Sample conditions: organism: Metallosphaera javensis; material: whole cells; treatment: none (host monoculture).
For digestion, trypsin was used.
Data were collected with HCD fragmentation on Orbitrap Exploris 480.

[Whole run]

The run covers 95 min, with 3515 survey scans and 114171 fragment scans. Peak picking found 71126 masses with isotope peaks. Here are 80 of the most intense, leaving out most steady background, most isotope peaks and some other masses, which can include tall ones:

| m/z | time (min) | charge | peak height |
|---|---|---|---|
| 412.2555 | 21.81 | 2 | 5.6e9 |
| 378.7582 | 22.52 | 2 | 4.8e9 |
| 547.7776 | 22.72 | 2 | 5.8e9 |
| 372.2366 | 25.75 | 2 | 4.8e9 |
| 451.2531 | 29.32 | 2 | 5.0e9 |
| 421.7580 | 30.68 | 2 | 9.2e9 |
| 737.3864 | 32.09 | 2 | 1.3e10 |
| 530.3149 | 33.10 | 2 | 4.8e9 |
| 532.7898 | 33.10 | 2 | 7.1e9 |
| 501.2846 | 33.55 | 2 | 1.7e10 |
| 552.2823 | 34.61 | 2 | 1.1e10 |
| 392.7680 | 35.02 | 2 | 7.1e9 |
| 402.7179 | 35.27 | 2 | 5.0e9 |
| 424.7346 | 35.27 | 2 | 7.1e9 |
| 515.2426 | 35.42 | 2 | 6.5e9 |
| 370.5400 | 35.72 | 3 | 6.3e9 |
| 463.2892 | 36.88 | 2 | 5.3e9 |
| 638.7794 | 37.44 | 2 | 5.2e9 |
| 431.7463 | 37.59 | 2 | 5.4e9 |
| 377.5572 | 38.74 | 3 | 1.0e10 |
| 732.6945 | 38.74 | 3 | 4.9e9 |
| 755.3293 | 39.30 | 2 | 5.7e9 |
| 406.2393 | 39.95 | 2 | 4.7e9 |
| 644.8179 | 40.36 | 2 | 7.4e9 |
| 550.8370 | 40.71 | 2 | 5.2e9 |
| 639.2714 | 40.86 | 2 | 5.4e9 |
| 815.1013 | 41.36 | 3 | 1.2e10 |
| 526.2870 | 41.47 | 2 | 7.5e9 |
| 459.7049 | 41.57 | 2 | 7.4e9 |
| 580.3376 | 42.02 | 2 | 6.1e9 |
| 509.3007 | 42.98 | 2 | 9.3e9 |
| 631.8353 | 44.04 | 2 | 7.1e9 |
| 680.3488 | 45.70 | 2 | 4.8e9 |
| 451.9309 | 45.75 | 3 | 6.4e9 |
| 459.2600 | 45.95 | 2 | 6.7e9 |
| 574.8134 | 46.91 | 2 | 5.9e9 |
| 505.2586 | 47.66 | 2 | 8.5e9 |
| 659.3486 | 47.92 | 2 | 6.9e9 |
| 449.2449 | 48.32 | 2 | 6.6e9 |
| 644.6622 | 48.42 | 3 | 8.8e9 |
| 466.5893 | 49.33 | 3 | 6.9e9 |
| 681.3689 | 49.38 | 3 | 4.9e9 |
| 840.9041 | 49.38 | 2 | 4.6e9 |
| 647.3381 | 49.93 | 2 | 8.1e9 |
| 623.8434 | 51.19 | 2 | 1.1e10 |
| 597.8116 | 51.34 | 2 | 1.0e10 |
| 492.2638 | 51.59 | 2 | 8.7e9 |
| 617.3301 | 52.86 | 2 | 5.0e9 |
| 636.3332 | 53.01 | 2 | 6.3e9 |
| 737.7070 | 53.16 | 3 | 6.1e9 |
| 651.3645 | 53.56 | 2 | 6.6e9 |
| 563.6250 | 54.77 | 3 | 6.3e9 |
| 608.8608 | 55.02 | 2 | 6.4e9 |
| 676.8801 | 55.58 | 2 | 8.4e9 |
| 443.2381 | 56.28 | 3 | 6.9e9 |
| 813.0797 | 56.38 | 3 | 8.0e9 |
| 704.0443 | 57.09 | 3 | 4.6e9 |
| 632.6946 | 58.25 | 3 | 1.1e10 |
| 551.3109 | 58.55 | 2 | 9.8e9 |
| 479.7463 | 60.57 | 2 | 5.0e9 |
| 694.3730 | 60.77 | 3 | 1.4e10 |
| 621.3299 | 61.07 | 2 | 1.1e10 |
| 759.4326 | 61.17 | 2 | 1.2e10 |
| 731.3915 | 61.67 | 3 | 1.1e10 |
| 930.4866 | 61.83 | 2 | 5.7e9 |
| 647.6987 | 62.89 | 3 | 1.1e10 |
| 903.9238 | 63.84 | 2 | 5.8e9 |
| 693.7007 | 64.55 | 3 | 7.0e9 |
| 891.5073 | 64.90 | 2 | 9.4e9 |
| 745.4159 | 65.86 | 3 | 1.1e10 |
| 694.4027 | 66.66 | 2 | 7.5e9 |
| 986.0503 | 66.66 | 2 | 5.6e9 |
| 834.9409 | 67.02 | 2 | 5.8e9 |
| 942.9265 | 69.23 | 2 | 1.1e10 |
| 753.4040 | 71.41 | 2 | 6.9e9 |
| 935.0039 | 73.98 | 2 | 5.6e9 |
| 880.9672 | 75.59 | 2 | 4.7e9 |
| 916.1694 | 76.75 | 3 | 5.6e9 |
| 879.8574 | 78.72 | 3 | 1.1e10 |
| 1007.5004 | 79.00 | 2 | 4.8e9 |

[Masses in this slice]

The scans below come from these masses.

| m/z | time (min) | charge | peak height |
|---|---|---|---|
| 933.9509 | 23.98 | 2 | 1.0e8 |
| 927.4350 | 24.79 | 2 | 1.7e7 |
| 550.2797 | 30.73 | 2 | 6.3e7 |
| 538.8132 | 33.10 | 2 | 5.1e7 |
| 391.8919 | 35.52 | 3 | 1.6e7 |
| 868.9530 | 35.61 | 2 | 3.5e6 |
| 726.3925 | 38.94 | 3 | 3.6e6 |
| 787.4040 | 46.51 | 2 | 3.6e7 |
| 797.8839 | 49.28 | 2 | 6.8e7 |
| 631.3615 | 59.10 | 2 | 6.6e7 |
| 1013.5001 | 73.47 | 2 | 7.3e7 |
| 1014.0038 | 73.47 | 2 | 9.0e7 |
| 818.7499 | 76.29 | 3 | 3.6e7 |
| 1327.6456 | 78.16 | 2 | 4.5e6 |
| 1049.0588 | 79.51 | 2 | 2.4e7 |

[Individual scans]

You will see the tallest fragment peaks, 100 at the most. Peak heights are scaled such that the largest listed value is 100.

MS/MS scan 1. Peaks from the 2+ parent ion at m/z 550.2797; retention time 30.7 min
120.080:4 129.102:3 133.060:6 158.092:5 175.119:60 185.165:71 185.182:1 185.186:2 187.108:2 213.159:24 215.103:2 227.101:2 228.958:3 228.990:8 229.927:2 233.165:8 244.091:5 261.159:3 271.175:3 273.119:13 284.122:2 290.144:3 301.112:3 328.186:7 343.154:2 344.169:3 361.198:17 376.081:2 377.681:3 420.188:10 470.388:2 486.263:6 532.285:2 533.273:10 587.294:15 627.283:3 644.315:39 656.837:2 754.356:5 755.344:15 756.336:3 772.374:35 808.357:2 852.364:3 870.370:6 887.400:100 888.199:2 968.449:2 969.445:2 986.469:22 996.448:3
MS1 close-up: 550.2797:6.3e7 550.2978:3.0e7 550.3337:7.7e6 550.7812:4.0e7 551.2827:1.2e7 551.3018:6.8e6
Sequence: IVDQGPEWR, near certain
Assignments: 887.400 y_7 | 185.165 a_2 | 175.119 y_1 | 644.315 y_5 | 772.374 y_6 | 213.159 b_2 | 986.469 y_8 | 361.198 y_2 | 587.294 y_4 | 755.344 y_6-17 | 328.186 b_3 | 870.370 y_7-17 | 244.091 internal DQ | 158.092 y_1-17 | 754.356 y_6-18 | 344.169 y_2-17 | 627.283 y_5-17 | 301.112 internal DQG | 377.681 y_6-18^2 | 284.122 internal GPE | 227.101 internal PE | 969.445 y_8-17 | 187.108 internal VD-28 | 215.103 internal VD

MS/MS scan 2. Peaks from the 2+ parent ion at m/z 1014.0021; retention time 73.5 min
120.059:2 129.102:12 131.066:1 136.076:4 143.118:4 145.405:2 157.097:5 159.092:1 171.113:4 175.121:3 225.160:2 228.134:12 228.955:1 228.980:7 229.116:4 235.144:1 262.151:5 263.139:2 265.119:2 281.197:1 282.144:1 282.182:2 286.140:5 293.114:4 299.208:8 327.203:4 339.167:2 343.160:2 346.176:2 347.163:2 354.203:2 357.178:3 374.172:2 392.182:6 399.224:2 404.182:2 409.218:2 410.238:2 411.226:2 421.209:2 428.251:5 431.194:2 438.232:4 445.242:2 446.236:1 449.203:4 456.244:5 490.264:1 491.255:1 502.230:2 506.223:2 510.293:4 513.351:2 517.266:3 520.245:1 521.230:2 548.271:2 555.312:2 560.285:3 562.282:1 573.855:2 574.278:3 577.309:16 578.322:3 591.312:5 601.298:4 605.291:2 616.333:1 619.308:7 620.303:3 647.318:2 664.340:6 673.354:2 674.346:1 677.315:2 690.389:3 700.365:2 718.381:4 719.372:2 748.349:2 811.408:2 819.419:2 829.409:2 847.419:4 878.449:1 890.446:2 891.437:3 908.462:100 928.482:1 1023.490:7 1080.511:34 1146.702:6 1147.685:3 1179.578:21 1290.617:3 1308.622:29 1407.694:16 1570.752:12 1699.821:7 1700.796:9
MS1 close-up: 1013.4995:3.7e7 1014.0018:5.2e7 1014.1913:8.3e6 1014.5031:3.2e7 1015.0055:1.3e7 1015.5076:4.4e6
Sequence: GLGVEYVEVGDPFSPDFAK with an M+1 precursor, very likely
Assignments: 908.462 y_8 | 1080.511 y_10 | 1308.622 y_12 | 1179.578 y_11 | 1407.694 y_13 | 577.309 y_5 | 228.134 b_3 | 129.102 y_1-18 | 1570.752 y_14 | 299.208 a_4 | 1023.490 y_9 | 1699.821 y_15 | 619.308 b_6 | 664.340 y_6 | 392.182 internal VEY | 157.097 internal GV | 428.251 a_5 | 456.244 b_5 | 286.140 internal GVE | 327.203 b_4 | 171.113 b_2 | 143.118 a_2 | 438.232 b_5-18 | 601.298 b_6-18 | 718.381 b_7 | 293.114 internal EY | 847.419 b_8 | 136.076 Y immonium | 1290.617 y_12-18 | 690.389 a_7 | 891.437 y_8-17 | 560.285 y_5-17 | 700.365 b_7-18 | 263.139 internal YV | 521.230 internal EYVE | 890.446 y_8-18 | 647.318 y_6-17 | 374.172 internal VEY-18 | 829.409 b_8-18 | 399.224 internal LGVE | 811.408 y_7 | 265.119 internal EY-28 | 431.194 internal PDFA | 235.144 internal YV-28 | 928.482 b_9-18 | 491.255 internal VEYV

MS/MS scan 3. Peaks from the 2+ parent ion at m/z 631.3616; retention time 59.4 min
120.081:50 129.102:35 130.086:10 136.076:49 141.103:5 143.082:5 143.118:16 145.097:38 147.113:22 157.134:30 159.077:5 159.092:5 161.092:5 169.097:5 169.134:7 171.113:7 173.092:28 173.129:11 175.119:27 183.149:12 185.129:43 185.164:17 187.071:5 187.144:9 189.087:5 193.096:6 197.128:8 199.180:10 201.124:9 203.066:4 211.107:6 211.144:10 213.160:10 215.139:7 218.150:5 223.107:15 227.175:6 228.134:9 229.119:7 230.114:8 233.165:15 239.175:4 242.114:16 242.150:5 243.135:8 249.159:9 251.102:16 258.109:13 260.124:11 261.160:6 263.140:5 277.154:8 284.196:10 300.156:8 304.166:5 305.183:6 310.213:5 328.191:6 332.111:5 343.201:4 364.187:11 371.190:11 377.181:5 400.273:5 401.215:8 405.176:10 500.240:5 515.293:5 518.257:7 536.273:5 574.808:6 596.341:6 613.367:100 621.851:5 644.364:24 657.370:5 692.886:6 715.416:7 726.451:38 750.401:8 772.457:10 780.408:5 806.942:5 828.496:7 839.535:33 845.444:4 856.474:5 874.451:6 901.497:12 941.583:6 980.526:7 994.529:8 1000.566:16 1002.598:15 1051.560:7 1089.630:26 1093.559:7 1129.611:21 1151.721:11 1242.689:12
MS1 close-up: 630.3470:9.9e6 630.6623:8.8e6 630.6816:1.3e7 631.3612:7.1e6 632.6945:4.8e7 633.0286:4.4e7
Sequence: TASYLIPVLER, near certain
Assignments: 613.367 y_5 | 136.076 Y immonium | 726.451 y_6 | 145.097 a_2 | 839.535 y_7 | 173.092 b_2 | 175.119 y_1 | 1089.630 y_9 | 242.114 b_3-18 | 1002.598 y_8 | 260.124 b_3 | 364.187 internal SYL | 405.176 b_4-18 | 518.257 b_5-18 | 596.341 y_5-17 | 310.213 internal IPV | 536.273 b_5

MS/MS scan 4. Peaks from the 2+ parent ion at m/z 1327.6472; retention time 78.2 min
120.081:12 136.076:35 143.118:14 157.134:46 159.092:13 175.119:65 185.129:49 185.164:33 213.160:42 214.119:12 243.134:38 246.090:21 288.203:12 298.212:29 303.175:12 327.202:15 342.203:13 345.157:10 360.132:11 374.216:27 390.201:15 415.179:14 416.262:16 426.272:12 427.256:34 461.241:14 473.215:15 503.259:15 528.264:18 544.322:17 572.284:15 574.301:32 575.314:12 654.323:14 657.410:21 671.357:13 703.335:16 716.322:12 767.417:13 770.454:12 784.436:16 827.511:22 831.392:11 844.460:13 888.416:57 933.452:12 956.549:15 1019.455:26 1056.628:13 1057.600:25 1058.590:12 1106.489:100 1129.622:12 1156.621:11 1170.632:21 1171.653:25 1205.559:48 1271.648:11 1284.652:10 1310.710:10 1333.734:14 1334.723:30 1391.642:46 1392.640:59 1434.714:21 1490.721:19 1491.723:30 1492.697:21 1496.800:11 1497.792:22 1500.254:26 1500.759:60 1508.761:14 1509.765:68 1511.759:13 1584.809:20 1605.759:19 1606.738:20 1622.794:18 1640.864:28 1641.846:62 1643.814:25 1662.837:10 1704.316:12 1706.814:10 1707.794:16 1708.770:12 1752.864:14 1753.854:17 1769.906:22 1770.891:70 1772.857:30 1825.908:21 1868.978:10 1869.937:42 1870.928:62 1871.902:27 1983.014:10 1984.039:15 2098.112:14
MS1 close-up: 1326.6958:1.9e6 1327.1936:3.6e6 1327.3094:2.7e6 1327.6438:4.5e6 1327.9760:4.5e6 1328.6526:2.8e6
Sequence: LVEMNEIYDIYDVTGEYYALLK, very likely
Assignments: 213.160 b_2 | 136.076 Y immonium | 185.164 a_2 | 1825.908 y_15 | 1434.714 y_12 | 342.203 b_3 | 770.454 y_6 | 716.322 b_6 | 1271.648 y_11 | 1156.621 y_10 | 1662.837 y_14

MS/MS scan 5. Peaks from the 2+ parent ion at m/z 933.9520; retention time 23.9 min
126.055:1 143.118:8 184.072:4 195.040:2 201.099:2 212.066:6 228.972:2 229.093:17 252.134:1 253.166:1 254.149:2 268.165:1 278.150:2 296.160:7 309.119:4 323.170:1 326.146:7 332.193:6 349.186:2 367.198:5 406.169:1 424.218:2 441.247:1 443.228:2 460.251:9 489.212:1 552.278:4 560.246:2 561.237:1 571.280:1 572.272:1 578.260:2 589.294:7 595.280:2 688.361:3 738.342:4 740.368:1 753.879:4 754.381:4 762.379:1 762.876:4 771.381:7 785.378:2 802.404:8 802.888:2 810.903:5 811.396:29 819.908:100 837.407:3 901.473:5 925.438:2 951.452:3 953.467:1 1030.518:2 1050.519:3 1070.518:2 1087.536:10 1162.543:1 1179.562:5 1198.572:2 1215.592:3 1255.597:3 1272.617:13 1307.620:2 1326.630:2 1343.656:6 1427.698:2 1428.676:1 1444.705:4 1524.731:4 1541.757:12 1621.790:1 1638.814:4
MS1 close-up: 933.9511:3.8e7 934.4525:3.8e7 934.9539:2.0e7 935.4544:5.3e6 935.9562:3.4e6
Sequence: NNPPTAGQGEVNVEQK[Methyl]GN, very likely
Assignments: 819.908 y_16^2 | 811.396 y_16-17^2 | 229.093 b_2 | 1272.617 y_12 | 1541.757 y_15 | 1087.536 y_10 | 460.251 y_4 | 802.404 y_7 | 589.294 y_5 | 296.160 internal PPT | 326.146 b_3 | 771.381 y_15^2 | 332.193 y_3 | 1343.656 y_13 | 212.066 b_2-17 | 901.473 y_8 | 810.903 y_16-18^2 | 367.198 internal PPTA | 1524.731 y_15-17 | 309.119 b_3-17 | 552.278 internal PPTAGQ | 1638.814 y_16 | 1444.705 y_14 | 1255.597 y_12-17 | 688.361 y_6 | 1215.592 y_11 | 278.150 internal PPT-18 | 578.260 b_6-17 | 443.228 y_4-17 | 1070.518 y_10-17 | 1030.518 y_9 | 201.099 a_2 | 1198.572 y_11-17 | 424.218 internal PPTAG | 1326.630 y_13-17 | 595.280 b_6 | 785.378 y_7-17 | 925.438 precursor-17^2 | 571.280 y_5-18 | 1621.790 y_16-17 | 572.272 y_5-17 | 406.169 b_4-17 | 762.379 y_15-18^2

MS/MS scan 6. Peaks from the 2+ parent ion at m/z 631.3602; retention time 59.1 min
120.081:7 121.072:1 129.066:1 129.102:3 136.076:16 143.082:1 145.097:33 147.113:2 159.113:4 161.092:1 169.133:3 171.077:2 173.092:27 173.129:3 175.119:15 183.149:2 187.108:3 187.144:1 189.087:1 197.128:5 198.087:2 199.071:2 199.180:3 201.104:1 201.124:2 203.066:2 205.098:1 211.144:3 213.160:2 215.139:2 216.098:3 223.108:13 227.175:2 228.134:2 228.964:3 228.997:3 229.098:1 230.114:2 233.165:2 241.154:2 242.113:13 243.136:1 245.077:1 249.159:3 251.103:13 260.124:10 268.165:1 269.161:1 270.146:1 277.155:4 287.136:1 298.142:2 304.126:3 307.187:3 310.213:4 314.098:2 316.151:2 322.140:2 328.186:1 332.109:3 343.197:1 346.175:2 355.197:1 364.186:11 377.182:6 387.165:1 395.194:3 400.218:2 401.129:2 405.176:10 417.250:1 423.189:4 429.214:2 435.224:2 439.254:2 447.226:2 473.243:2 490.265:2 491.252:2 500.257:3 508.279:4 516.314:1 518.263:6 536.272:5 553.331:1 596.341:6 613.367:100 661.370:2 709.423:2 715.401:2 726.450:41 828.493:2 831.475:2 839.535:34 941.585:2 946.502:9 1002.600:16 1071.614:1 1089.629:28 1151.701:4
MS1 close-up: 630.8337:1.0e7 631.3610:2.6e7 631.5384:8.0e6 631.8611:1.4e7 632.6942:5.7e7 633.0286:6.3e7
The same precursor as scan 3 and at about the same time. The peaks in common include scan 3's b_3, b_5, y_1, y_5, y_6, y_7, y_8 and y_9.
Sequence: TASYLIPVLER, near certain
Assignments: 613.367 y_5 | 726.450 y_6 | 839.535 y_7 | 145.097 a_2 | 1089.629 y_9 | 173.092 b_2 | 1002.600 y_8 | 136.076 Y immonium | 175.119 y_1 | 223.108 internal SY-28 | 242.113 b_3-18 | 251.103 internal SY | 364.186 internal SYL | 260.124 b_3 | 405.176 b_4-18 | 518.263 b_5-18 | 596.341 y_5-17 | 536.272 b_5 | 197.128 internal PV | 310.213 internal IPV | 277.155 internal YL | 508.279 a_5 | 423.189 b_4 | 199.180 internal LI-28 | 249.159 internal YL-28 | 395.194 a_4 | 169.133 internal PV-28 | 307.187 y_5^2 | 211.144 internal IP | 215.139 internal LE-28 | 400.218 y_3-17 | 322.140 internal ASY | 346.175 internal SYL-18 | 435.224 internal ASYL | 439.254 internal PVLE | 213.160 internal VL | 183.149 internal IP-28 | 709.423 y_6-17 | 227.175 internal LI | 287.136 y_2-17 | 516.314 y_4 | 243.136 internal LE | 417.250 y_3 | 1071.614 y_9-18

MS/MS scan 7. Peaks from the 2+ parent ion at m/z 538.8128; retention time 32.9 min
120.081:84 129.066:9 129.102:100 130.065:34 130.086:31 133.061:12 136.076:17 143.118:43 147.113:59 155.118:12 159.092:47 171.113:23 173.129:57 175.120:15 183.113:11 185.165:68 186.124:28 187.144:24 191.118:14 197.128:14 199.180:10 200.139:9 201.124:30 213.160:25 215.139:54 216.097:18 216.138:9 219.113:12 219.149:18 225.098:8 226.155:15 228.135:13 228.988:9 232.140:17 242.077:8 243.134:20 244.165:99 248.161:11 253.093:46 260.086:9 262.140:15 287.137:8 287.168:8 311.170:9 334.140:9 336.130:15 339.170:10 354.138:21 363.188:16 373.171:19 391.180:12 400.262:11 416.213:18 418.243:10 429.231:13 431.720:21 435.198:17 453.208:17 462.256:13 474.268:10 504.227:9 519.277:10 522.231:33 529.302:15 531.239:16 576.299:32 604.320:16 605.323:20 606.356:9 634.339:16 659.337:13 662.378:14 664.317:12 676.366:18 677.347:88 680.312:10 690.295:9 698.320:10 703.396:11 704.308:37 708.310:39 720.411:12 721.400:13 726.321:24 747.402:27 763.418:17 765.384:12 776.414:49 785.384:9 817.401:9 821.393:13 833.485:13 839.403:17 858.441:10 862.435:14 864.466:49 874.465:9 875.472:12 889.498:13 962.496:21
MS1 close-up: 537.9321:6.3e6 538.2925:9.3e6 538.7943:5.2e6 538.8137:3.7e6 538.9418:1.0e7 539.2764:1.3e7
Sequence: VLTTSIVSEK, very likely
Assignments: 129.102 y_1-18 | 185.165 a_2 | 147.113 y_1 | 864.466 y_8 | 130.086 y_1-17 | 213.160 b_2 | 763.418 y_7 | 363.188 y_3 | 662.378 y_6 | 462.256 y_4
Probable co-eluting peptide: LSQAFEGVPK, 2+, precursor 538.29. Ions: 201.124 b_2 | 244.165 y_2 | 529.302 y_5 | 676.366 y_6 | 747.402 y_7 | 962.496 y_9

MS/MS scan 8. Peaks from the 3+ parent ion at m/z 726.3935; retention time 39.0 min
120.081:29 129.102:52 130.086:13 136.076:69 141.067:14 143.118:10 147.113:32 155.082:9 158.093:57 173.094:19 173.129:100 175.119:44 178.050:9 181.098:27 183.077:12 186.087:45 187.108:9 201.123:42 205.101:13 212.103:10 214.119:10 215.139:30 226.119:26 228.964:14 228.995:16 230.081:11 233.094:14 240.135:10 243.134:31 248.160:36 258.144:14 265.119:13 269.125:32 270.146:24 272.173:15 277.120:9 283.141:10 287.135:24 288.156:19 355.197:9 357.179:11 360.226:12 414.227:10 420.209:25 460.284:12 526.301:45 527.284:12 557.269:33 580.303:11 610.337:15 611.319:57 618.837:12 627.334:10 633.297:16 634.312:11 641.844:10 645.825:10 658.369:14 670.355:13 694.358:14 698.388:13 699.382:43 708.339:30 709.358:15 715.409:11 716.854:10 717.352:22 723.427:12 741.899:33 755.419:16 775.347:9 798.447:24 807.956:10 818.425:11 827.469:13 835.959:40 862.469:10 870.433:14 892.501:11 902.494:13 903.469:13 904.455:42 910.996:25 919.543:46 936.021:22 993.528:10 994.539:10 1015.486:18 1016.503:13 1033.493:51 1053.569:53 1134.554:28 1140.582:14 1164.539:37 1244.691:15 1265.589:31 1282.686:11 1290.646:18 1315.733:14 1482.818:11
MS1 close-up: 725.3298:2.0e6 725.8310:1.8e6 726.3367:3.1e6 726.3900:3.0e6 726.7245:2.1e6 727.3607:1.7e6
Sequence: LENPQITVTQPEKPELNAR, near certain
Assignments: 158.093 y_1-17 | 1053.569 y_9 | 175.119 y_1 | 699.382 y_6 | 741.899 y_13^2 | 243.134 b_2 | 215.139 a_2 | 910.996 y_16^2 | 798.447 y_14^2 | 902.494 y_16-17^2 | 827.469 y_7 | 527.284 y_9^2 | 357.179 b_3 | 1482.818 y_13 | 1282.686 y_11 | 641.844 y_11^2 | 993.528 b_18-17^2 | 862.469 y_15^2 | 355.197 internal PEK

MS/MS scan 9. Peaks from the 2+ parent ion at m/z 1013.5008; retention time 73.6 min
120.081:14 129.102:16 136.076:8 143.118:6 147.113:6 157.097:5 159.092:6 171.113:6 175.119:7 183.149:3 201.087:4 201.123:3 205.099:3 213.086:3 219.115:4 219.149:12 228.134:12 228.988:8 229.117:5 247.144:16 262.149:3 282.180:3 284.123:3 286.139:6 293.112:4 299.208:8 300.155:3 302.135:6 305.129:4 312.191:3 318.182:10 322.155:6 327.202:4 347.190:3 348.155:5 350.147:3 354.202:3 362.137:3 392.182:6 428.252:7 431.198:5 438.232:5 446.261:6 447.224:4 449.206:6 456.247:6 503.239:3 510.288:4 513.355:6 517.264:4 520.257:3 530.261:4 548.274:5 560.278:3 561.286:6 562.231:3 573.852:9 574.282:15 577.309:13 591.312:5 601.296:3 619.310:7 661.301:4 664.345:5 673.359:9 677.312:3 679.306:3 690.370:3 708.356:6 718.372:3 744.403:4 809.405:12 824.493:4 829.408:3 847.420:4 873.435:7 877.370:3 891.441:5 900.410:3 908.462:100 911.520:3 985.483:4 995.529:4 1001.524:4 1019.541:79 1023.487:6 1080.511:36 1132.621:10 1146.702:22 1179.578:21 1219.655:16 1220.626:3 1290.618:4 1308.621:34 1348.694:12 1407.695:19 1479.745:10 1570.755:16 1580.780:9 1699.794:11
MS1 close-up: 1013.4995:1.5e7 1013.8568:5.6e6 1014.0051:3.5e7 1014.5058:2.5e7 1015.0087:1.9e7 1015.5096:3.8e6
Sequence: GLGVEYVEVGDPFSPDFAK, very likely
Assignments: 908.462 y_8 | 1080.511 y_10 | 1308.621 y_12 | 1179.578 y_11 | 1407.695 y_13 | 129.102 y_1-18 | 1570.755 y_14 | 120.081 F immonium | 577.309 y_5 | 228.134 b_3 | 1699.794 y_15 | 299.208 a_4 | 136.076 Y immonium | 619.310 b_6 | 428.252 a_5 | 1023.487 y_9 | 147.113 y_1 | 143.118 a_2 | 392.182 internal VEY | 286.139 internal GVE | 171.113 b_2 | 456.247 b_5 | 449.206 internal GVEY | 664.345 y_6 | 438.232 b_5-18 | 157.097 internal GV | 891.441 y_8-17 | 431.198 internal PDFA | 219.115 internal FA | 847.420 b_8 | 1290.618 y_12-18 | 985.483 b_10-18 | 327.202 b_4 | 829.408 b_8-18 | 213.086 internal DP | 601.296 b_6-18 | 718.372 b_7 | 201.123 y_2-17 | 560.278 y_5-17 | 503.239 y_9-18^2

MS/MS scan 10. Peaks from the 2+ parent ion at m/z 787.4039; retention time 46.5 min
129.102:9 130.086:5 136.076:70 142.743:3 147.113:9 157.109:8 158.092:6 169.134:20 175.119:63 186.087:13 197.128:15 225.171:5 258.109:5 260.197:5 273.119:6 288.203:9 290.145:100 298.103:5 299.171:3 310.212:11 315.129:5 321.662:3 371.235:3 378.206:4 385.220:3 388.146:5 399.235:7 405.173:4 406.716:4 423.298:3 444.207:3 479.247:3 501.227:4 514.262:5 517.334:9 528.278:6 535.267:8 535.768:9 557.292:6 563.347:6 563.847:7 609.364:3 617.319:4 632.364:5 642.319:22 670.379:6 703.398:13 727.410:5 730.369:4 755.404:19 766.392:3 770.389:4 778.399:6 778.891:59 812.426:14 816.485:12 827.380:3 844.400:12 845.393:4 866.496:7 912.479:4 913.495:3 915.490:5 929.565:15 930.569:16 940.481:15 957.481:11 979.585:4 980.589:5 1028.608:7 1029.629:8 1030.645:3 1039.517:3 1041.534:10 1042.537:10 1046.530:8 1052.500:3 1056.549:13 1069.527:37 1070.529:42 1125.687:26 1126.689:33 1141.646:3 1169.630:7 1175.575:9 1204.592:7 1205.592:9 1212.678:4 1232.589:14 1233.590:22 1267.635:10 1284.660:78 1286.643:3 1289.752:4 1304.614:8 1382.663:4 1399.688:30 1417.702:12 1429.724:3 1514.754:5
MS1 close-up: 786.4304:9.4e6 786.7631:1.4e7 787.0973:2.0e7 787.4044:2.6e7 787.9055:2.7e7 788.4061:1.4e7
Sequence: no peptide assigned

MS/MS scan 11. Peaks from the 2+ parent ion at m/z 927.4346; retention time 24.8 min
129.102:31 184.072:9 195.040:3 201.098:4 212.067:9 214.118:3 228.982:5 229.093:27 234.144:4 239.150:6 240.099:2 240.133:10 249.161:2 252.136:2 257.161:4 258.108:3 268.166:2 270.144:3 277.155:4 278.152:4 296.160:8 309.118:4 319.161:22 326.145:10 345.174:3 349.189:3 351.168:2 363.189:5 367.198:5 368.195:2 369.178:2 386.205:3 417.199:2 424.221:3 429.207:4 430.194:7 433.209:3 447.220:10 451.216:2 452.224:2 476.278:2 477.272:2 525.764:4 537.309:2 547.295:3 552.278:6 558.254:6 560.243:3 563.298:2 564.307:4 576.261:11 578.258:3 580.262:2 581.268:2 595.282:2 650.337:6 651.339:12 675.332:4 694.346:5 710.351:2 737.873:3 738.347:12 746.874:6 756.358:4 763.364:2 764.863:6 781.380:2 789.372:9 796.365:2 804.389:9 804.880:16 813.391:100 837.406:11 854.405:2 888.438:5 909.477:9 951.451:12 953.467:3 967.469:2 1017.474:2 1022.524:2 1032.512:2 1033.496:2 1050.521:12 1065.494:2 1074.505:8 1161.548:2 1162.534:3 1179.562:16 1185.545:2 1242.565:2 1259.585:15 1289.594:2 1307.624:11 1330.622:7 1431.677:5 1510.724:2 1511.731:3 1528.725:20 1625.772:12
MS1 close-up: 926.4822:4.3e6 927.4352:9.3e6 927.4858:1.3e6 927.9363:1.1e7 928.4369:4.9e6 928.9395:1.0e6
Against scan 5, this peptide measures about 13.03 Da lighter. Recurring here: that scan's b_2, b_3 and b_6. Shifted by that mass: scan 5's y_3 to 319.161, y_4 to 447.220, y_5 to 576.261, y_6 to 675.332, y_7 to 789.372.
Sequence: NNPPTAGQGEVNVEQKGN[Deamidated], near certain
Assignments: 813.391 y_16^2 | 229.093 b_2 | 319.161 y_3 | 1528.725 y_15 | 804.880 y_16-17^2 | 1259.585 y_12 | 1625.772 y_16 | 576.261 y_5 | 326.145 b_3 | 447.220 y_4 | 212.067 b_2-17 | 789.372 y_7 | 804.389 y_16-18^2 | 296.160 internal PPT | 1074.505 y_10 | 1330.622 y_13 | 430.194 y_4-17 | 764.863 y_15^2 | 558.254 y_5-18 | 552.278 internal PPTAGQ | 367.198 internal PPTA | 1431.677 y_14 | 888.438 y_8 | 257.161 internal QK | 675.332 y_6 | 429.207 y_4-18 | 309.118 b_3-17 | 756.358 y_15-17^2 | 278.152 internal PPT-18 | 201.098 a_2 | 258.108 internal EQ | 270.144 internal PTA | 424.221 internal PPTAG | 578.258 b_6-17 | 1511.731 y_15-18 M+1 | 214.118 internal VN | 386.205 internal EQK | 1185.545 y_11-17 | 368.195 internal EQK-18 | 1510.724 y_15-18 | 1065.494 b_11 | 240.099 internal EQ-18 | 252.136 internal PTA-18 | 595.282 b_6 | 1242.565 y_12-17

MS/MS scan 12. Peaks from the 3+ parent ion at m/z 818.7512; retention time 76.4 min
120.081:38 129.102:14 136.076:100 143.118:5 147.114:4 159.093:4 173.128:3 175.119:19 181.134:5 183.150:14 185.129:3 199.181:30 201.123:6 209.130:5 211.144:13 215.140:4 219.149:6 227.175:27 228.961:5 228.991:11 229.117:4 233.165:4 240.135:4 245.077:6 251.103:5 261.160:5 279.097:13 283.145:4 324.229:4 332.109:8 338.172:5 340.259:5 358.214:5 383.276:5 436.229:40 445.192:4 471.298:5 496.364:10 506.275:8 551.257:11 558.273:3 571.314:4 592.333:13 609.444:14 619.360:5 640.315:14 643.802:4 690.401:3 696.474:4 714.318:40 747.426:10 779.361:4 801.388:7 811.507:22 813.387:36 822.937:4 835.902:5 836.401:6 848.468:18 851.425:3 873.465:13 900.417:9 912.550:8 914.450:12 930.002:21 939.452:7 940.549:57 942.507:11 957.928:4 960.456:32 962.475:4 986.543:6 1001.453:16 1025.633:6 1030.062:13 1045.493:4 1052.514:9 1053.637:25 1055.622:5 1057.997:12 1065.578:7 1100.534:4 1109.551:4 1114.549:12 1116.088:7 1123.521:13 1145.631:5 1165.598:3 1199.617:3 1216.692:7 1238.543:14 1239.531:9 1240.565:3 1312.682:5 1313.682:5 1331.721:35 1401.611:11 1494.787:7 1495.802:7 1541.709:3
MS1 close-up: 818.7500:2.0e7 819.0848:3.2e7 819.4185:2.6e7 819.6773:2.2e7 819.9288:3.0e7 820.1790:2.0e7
Sequence: RLILLSDEIYDYFVYDGGFR, near certain
Assignments: 136.076 Y immonium | 940.549 b_8 | 714.318 y_6 | 436.229 y_4 | 120.081 F immonium | 813.387 y_7 | 1331.721 b_11 | 960.456 y_8 | 199.181 internal LI-28 | 227.175 internal LI | 1053.637 b_9 | 811.507 b_7 | 175.119 y_1 | 1238.543 y_10 | 609.444 b_5 | 1123.521 y_9 | 279.097 internal YD | 551.257 y_5 | 1401.611 y_11 | 496.364 b_4 | 332.109 internal SDE | 912.550 a_8 | 1495.802 b_12 M+1 | 1216.692 b_10 | 1494.787 b_12 | 201.123 internal LS | 245.077 internal DE | 1025.633 a_9 | 340.259 internal LIL | 251.103 internal YD-28 | 383.276 b_3 | 445.192 internal LSDE | 696.474 b_6 | 173.128 internal LS-28

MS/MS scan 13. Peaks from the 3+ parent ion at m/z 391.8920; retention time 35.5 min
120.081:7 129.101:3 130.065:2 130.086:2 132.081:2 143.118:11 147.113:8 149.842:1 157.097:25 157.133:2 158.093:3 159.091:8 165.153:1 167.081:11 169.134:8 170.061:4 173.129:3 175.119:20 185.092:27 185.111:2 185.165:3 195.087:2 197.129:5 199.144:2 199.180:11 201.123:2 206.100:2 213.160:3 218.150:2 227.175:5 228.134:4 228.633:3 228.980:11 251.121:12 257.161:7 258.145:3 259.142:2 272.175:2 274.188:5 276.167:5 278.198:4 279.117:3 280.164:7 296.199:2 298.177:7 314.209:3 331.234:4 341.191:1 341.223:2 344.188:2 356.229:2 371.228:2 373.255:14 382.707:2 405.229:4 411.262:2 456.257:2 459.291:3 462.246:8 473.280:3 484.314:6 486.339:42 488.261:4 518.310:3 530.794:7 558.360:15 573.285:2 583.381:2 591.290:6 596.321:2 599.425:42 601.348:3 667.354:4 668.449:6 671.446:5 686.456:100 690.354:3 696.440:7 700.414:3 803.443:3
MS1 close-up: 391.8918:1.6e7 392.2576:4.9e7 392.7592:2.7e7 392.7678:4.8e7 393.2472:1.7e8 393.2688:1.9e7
Sequence: LLKEVMGEVR, likely
Assignments: 175.119 y_1 | 199.180 a_2 | 169.134 b_3-18^2 | 257.161 y_2-17 | 530.794 y_9^2 | 484.314 b_4 | 591.290 y_5 | 274.188 y_2 | 227.175 b_2 | 690.354 y_6 | 158.093 y_1-17 | 573.285 y_5-18 | 583.381 b_5
Probable co-eluting peptide: ALRDPNPVVIFGHK, 4+, precursor 391.48. Ions: 147.113 y_1 | 341.191 y_3 | 456.257 b_4 | 488.261 y_4 | 601.348 y_5 | 667.354 b_6 | 700.414 y_6

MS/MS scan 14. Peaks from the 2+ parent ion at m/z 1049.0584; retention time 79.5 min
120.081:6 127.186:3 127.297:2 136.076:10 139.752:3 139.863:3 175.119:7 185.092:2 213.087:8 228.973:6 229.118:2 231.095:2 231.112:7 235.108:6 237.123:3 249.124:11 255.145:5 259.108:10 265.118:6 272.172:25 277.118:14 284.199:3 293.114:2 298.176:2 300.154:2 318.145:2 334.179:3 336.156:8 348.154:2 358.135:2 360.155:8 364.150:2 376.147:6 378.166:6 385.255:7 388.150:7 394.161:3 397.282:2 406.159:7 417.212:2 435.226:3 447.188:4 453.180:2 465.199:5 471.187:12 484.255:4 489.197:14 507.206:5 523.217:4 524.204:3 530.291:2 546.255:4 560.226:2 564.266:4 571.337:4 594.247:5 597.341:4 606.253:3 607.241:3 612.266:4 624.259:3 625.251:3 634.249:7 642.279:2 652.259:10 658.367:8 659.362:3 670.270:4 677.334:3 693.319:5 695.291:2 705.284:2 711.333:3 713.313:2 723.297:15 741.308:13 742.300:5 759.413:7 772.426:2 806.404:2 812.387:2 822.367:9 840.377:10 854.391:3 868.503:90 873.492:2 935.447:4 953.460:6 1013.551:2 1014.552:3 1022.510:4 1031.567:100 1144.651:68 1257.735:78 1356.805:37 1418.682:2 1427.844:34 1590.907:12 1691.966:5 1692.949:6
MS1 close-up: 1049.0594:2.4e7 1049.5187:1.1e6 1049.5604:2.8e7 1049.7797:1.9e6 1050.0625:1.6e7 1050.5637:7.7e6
Sequence: EFETYAVLLYPISWIPR, near certain
Assignments: 1031.567 y_8 | 868.503 y_7 | 1257.735 y_10 | 1144.651 y_9 | 1356.805 y_11 | 1427.844 y_12 | 272.172 y_2 | 723.297 b_6-18 | 489.197 b_4-18 | 277.118 b_2 | 741.308 b_6 | 1590.907 y_13 | 249.124 a_2 | 840.377 b_7 | 136.076 Y immonium | 259.108 b_2-18 | 652.259 b_5-18 | 822.367 b_7-18 | 658.367 y_5 | 213.087 internal ET-18 | 336.156 internal TYA | 385.255 y_3 | 175.119 y_1 | 406.159 b_3 | 388.150 b_3-18 | 120.081 F immonium | 376.147 internal ETY-18 | 265.118 internal TY | 378.166 a_3 | 953.460 b_8 | 235.108 internal YA | 507.206 b_4 | 465.199 internal ETYA | 255.145 y_2-17 | 1691.966 y_14 | 571.337 y_4 | 597.341 internal PISWI | 935.447 b_8-18 | 484.255 internal PISW | 670.270 b_5 | 334.179 internal YAV | 435.226 internal TYAV | 394.161 internal ETY | 237.123 internal TY-28 | 284.199 internal AVL | 642.279 a_5 | 298.176 internal PIS | 1013.551 y_8-18 | 713.313 a_6 | 231.095 internal ET | 812.387 a_7 | 397.282 internal AVLL | 318.145 internal TYA-18

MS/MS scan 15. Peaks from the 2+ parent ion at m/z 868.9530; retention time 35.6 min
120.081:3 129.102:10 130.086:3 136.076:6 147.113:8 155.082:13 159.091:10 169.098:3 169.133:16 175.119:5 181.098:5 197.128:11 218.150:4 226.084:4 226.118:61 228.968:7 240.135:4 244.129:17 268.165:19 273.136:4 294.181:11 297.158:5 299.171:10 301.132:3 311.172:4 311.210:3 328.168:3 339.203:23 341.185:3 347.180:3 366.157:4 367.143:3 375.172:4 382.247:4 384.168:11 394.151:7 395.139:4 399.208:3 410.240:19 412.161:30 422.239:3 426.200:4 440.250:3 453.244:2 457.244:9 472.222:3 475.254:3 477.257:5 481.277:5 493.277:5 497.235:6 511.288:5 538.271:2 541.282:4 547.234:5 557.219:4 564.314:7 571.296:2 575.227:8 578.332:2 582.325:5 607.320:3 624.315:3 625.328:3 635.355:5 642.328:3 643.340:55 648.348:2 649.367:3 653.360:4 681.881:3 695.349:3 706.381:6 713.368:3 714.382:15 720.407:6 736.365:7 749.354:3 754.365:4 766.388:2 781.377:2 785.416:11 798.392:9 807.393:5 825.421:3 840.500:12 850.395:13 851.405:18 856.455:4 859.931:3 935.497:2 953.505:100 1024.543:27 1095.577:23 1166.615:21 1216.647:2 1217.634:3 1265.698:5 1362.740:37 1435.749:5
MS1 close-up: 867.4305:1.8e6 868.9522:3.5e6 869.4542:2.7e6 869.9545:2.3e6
Sequence: ATAMPVAAAPAAAPAQEAK, near certain
Assignments: 953.505 y_10 | 226.118 b_3-18 | 643.340 y_6 | 1362.740 y_15 | 1024.543 y_11 | 339.203 internal PVAA | 1095.577 y_12 | 1166.615 y_13 | 268.165 internal PVA | 410.240 internal PVAAA | 244.129 b_3 | 169.133 internal PV-28 | 714.382 y_7 | 155.082 b_2-18 | 197.128 internal PV | 785.416 y_8 | 129.102 y_1-18 | 457.244 y_4-18 | 147.113 y_1 | 497.235 internal PAQEA | 1265.698 y_14 | 297.158 internal PAQ | 477.257 y_10^2 | 311.172 internal AAAP | 426.200 internal PAQE | 375.172 b_4 | 856.455 y_9 | 218.150 y_2 | 240.135 internal AAP | 695.349 b_8-18 | 642.328 b_7 | 713.368 b_8 | 169.098 internal AP | 625.328 y_6-18 | 624.315 b_7-18 | 399.208 internal AMPV | 681.881 y_15^2 | 472.222 b_5 | 475.254 y_4 | 130.086 y_1-17 | 328.168 internal MPV | 571.296 b_6 | 766.388 b_9-18 | 935.497 y_10-18

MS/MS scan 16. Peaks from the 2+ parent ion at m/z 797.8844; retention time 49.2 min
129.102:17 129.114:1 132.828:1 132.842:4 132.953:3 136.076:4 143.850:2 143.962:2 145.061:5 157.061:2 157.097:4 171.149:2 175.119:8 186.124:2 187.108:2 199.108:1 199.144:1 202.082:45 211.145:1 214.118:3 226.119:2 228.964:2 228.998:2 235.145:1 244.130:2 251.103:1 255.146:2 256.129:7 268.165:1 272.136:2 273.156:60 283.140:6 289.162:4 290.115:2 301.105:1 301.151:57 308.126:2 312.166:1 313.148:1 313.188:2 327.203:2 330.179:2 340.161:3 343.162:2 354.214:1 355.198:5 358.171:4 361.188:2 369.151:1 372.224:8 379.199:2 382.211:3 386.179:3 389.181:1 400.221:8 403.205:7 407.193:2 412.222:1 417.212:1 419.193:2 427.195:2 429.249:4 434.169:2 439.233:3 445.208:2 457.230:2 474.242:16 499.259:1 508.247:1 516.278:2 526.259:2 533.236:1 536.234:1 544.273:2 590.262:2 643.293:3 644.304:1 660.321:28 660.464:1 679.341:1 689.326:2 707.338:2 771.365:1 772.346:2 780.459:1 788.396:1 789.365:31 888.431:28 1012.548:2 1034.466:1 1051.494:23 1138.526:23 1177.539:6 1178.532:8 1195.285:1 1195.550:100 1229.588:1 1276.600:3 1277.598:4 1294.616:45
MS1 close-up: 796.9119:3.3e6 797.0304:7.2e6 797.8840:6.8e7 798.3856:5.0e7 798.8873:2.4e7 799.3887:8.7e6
Sequence: SGGVVGSYVEWANNR, near certain
Assignments: 1195.550 y_10 | 273.156 a_4 | 301.151 b_4 | 1294.616 y_11 | 202.082 b_3 | 789.365 y_6 | 660.321 y_5 | 888.431 y_7 | 1138.526 y_9 | 1051.494 y_8 | 129.102 internal GV-28 | 474.242 y_4 | 372.224 a_5 | 400.221 b_5 | 175.119 y_1 | 1178.532 y_10-17 | 403.205 y_3 | 283.140 b_4-18 | 1177.539 y_10-18 | 145.061 b_2 | 136.076 Y immonium | 1277.598 y_11-17 | 157.097 internal GV | 289.162 y_2 | 382.211 b_5-18 | 214.118 internal GGV | 1276.600 y_11-18 | 643.293 y_5-17 | 386.179 y_3-17 | 439.233 b_6-18 | 689.326 b_8-18 | 171.149 internal VV-28 | 707.338 b_8 | 290.115 internal GSY-18 | 407.193 internal VGSY | 244.130 internal VGS | 313.188 internal GGVV | 272.136 y_2-17 | 226.119 internal VGS-18 | 308.126 internal GSY | 516.278 a_7 | 544.273 b_7 | 251.103 internal SY | 199.144 internal VV | 679.341 a_8 | 1034.466 y_8-17 | 788.396 b_9-18 | 129.114 R immonium

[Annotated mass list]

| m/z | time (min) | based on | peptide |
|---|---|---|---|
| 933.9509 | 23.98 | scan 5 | NNPPTAGQGEVNVEQK[Methyl]GN |
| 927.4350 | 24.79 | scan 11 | NNPPTAGQGEVNVEQKGN[Deamidated] |
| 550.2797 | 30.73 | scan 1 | IVDQGPEWR |
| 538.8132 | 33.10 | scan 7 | VLTTSIVSEK |
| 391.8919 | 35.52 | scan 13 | LLKEVMGEVR (uncertain) |
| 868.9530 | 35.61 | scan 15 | ATAMPVAAAPAAAPAQEAK |
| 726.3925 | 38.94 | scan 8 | LENPQITVTQPEKPELNAR |
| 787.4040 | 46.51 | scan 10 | unassigned |
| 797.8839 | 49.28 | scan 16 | SGGVVGSYVEWANNR |
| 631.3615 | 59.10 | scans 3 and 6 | TASYLIPVLER |
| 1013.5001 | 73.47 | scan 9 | GLGVEYVEVGDPFSPDFAK |
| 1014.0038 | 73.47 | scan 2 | GLGVEYVEVGDPFSPDFAK with an M+1 precursor |
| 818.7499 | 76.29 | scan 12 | RLILLSDEIYDYFVYDGGFR |
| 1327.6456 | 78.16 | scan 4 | LVEMNEIYDIYDVTGEYYALLK |
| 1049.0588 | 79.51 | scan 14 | EFETYAVLLYPISWIPR |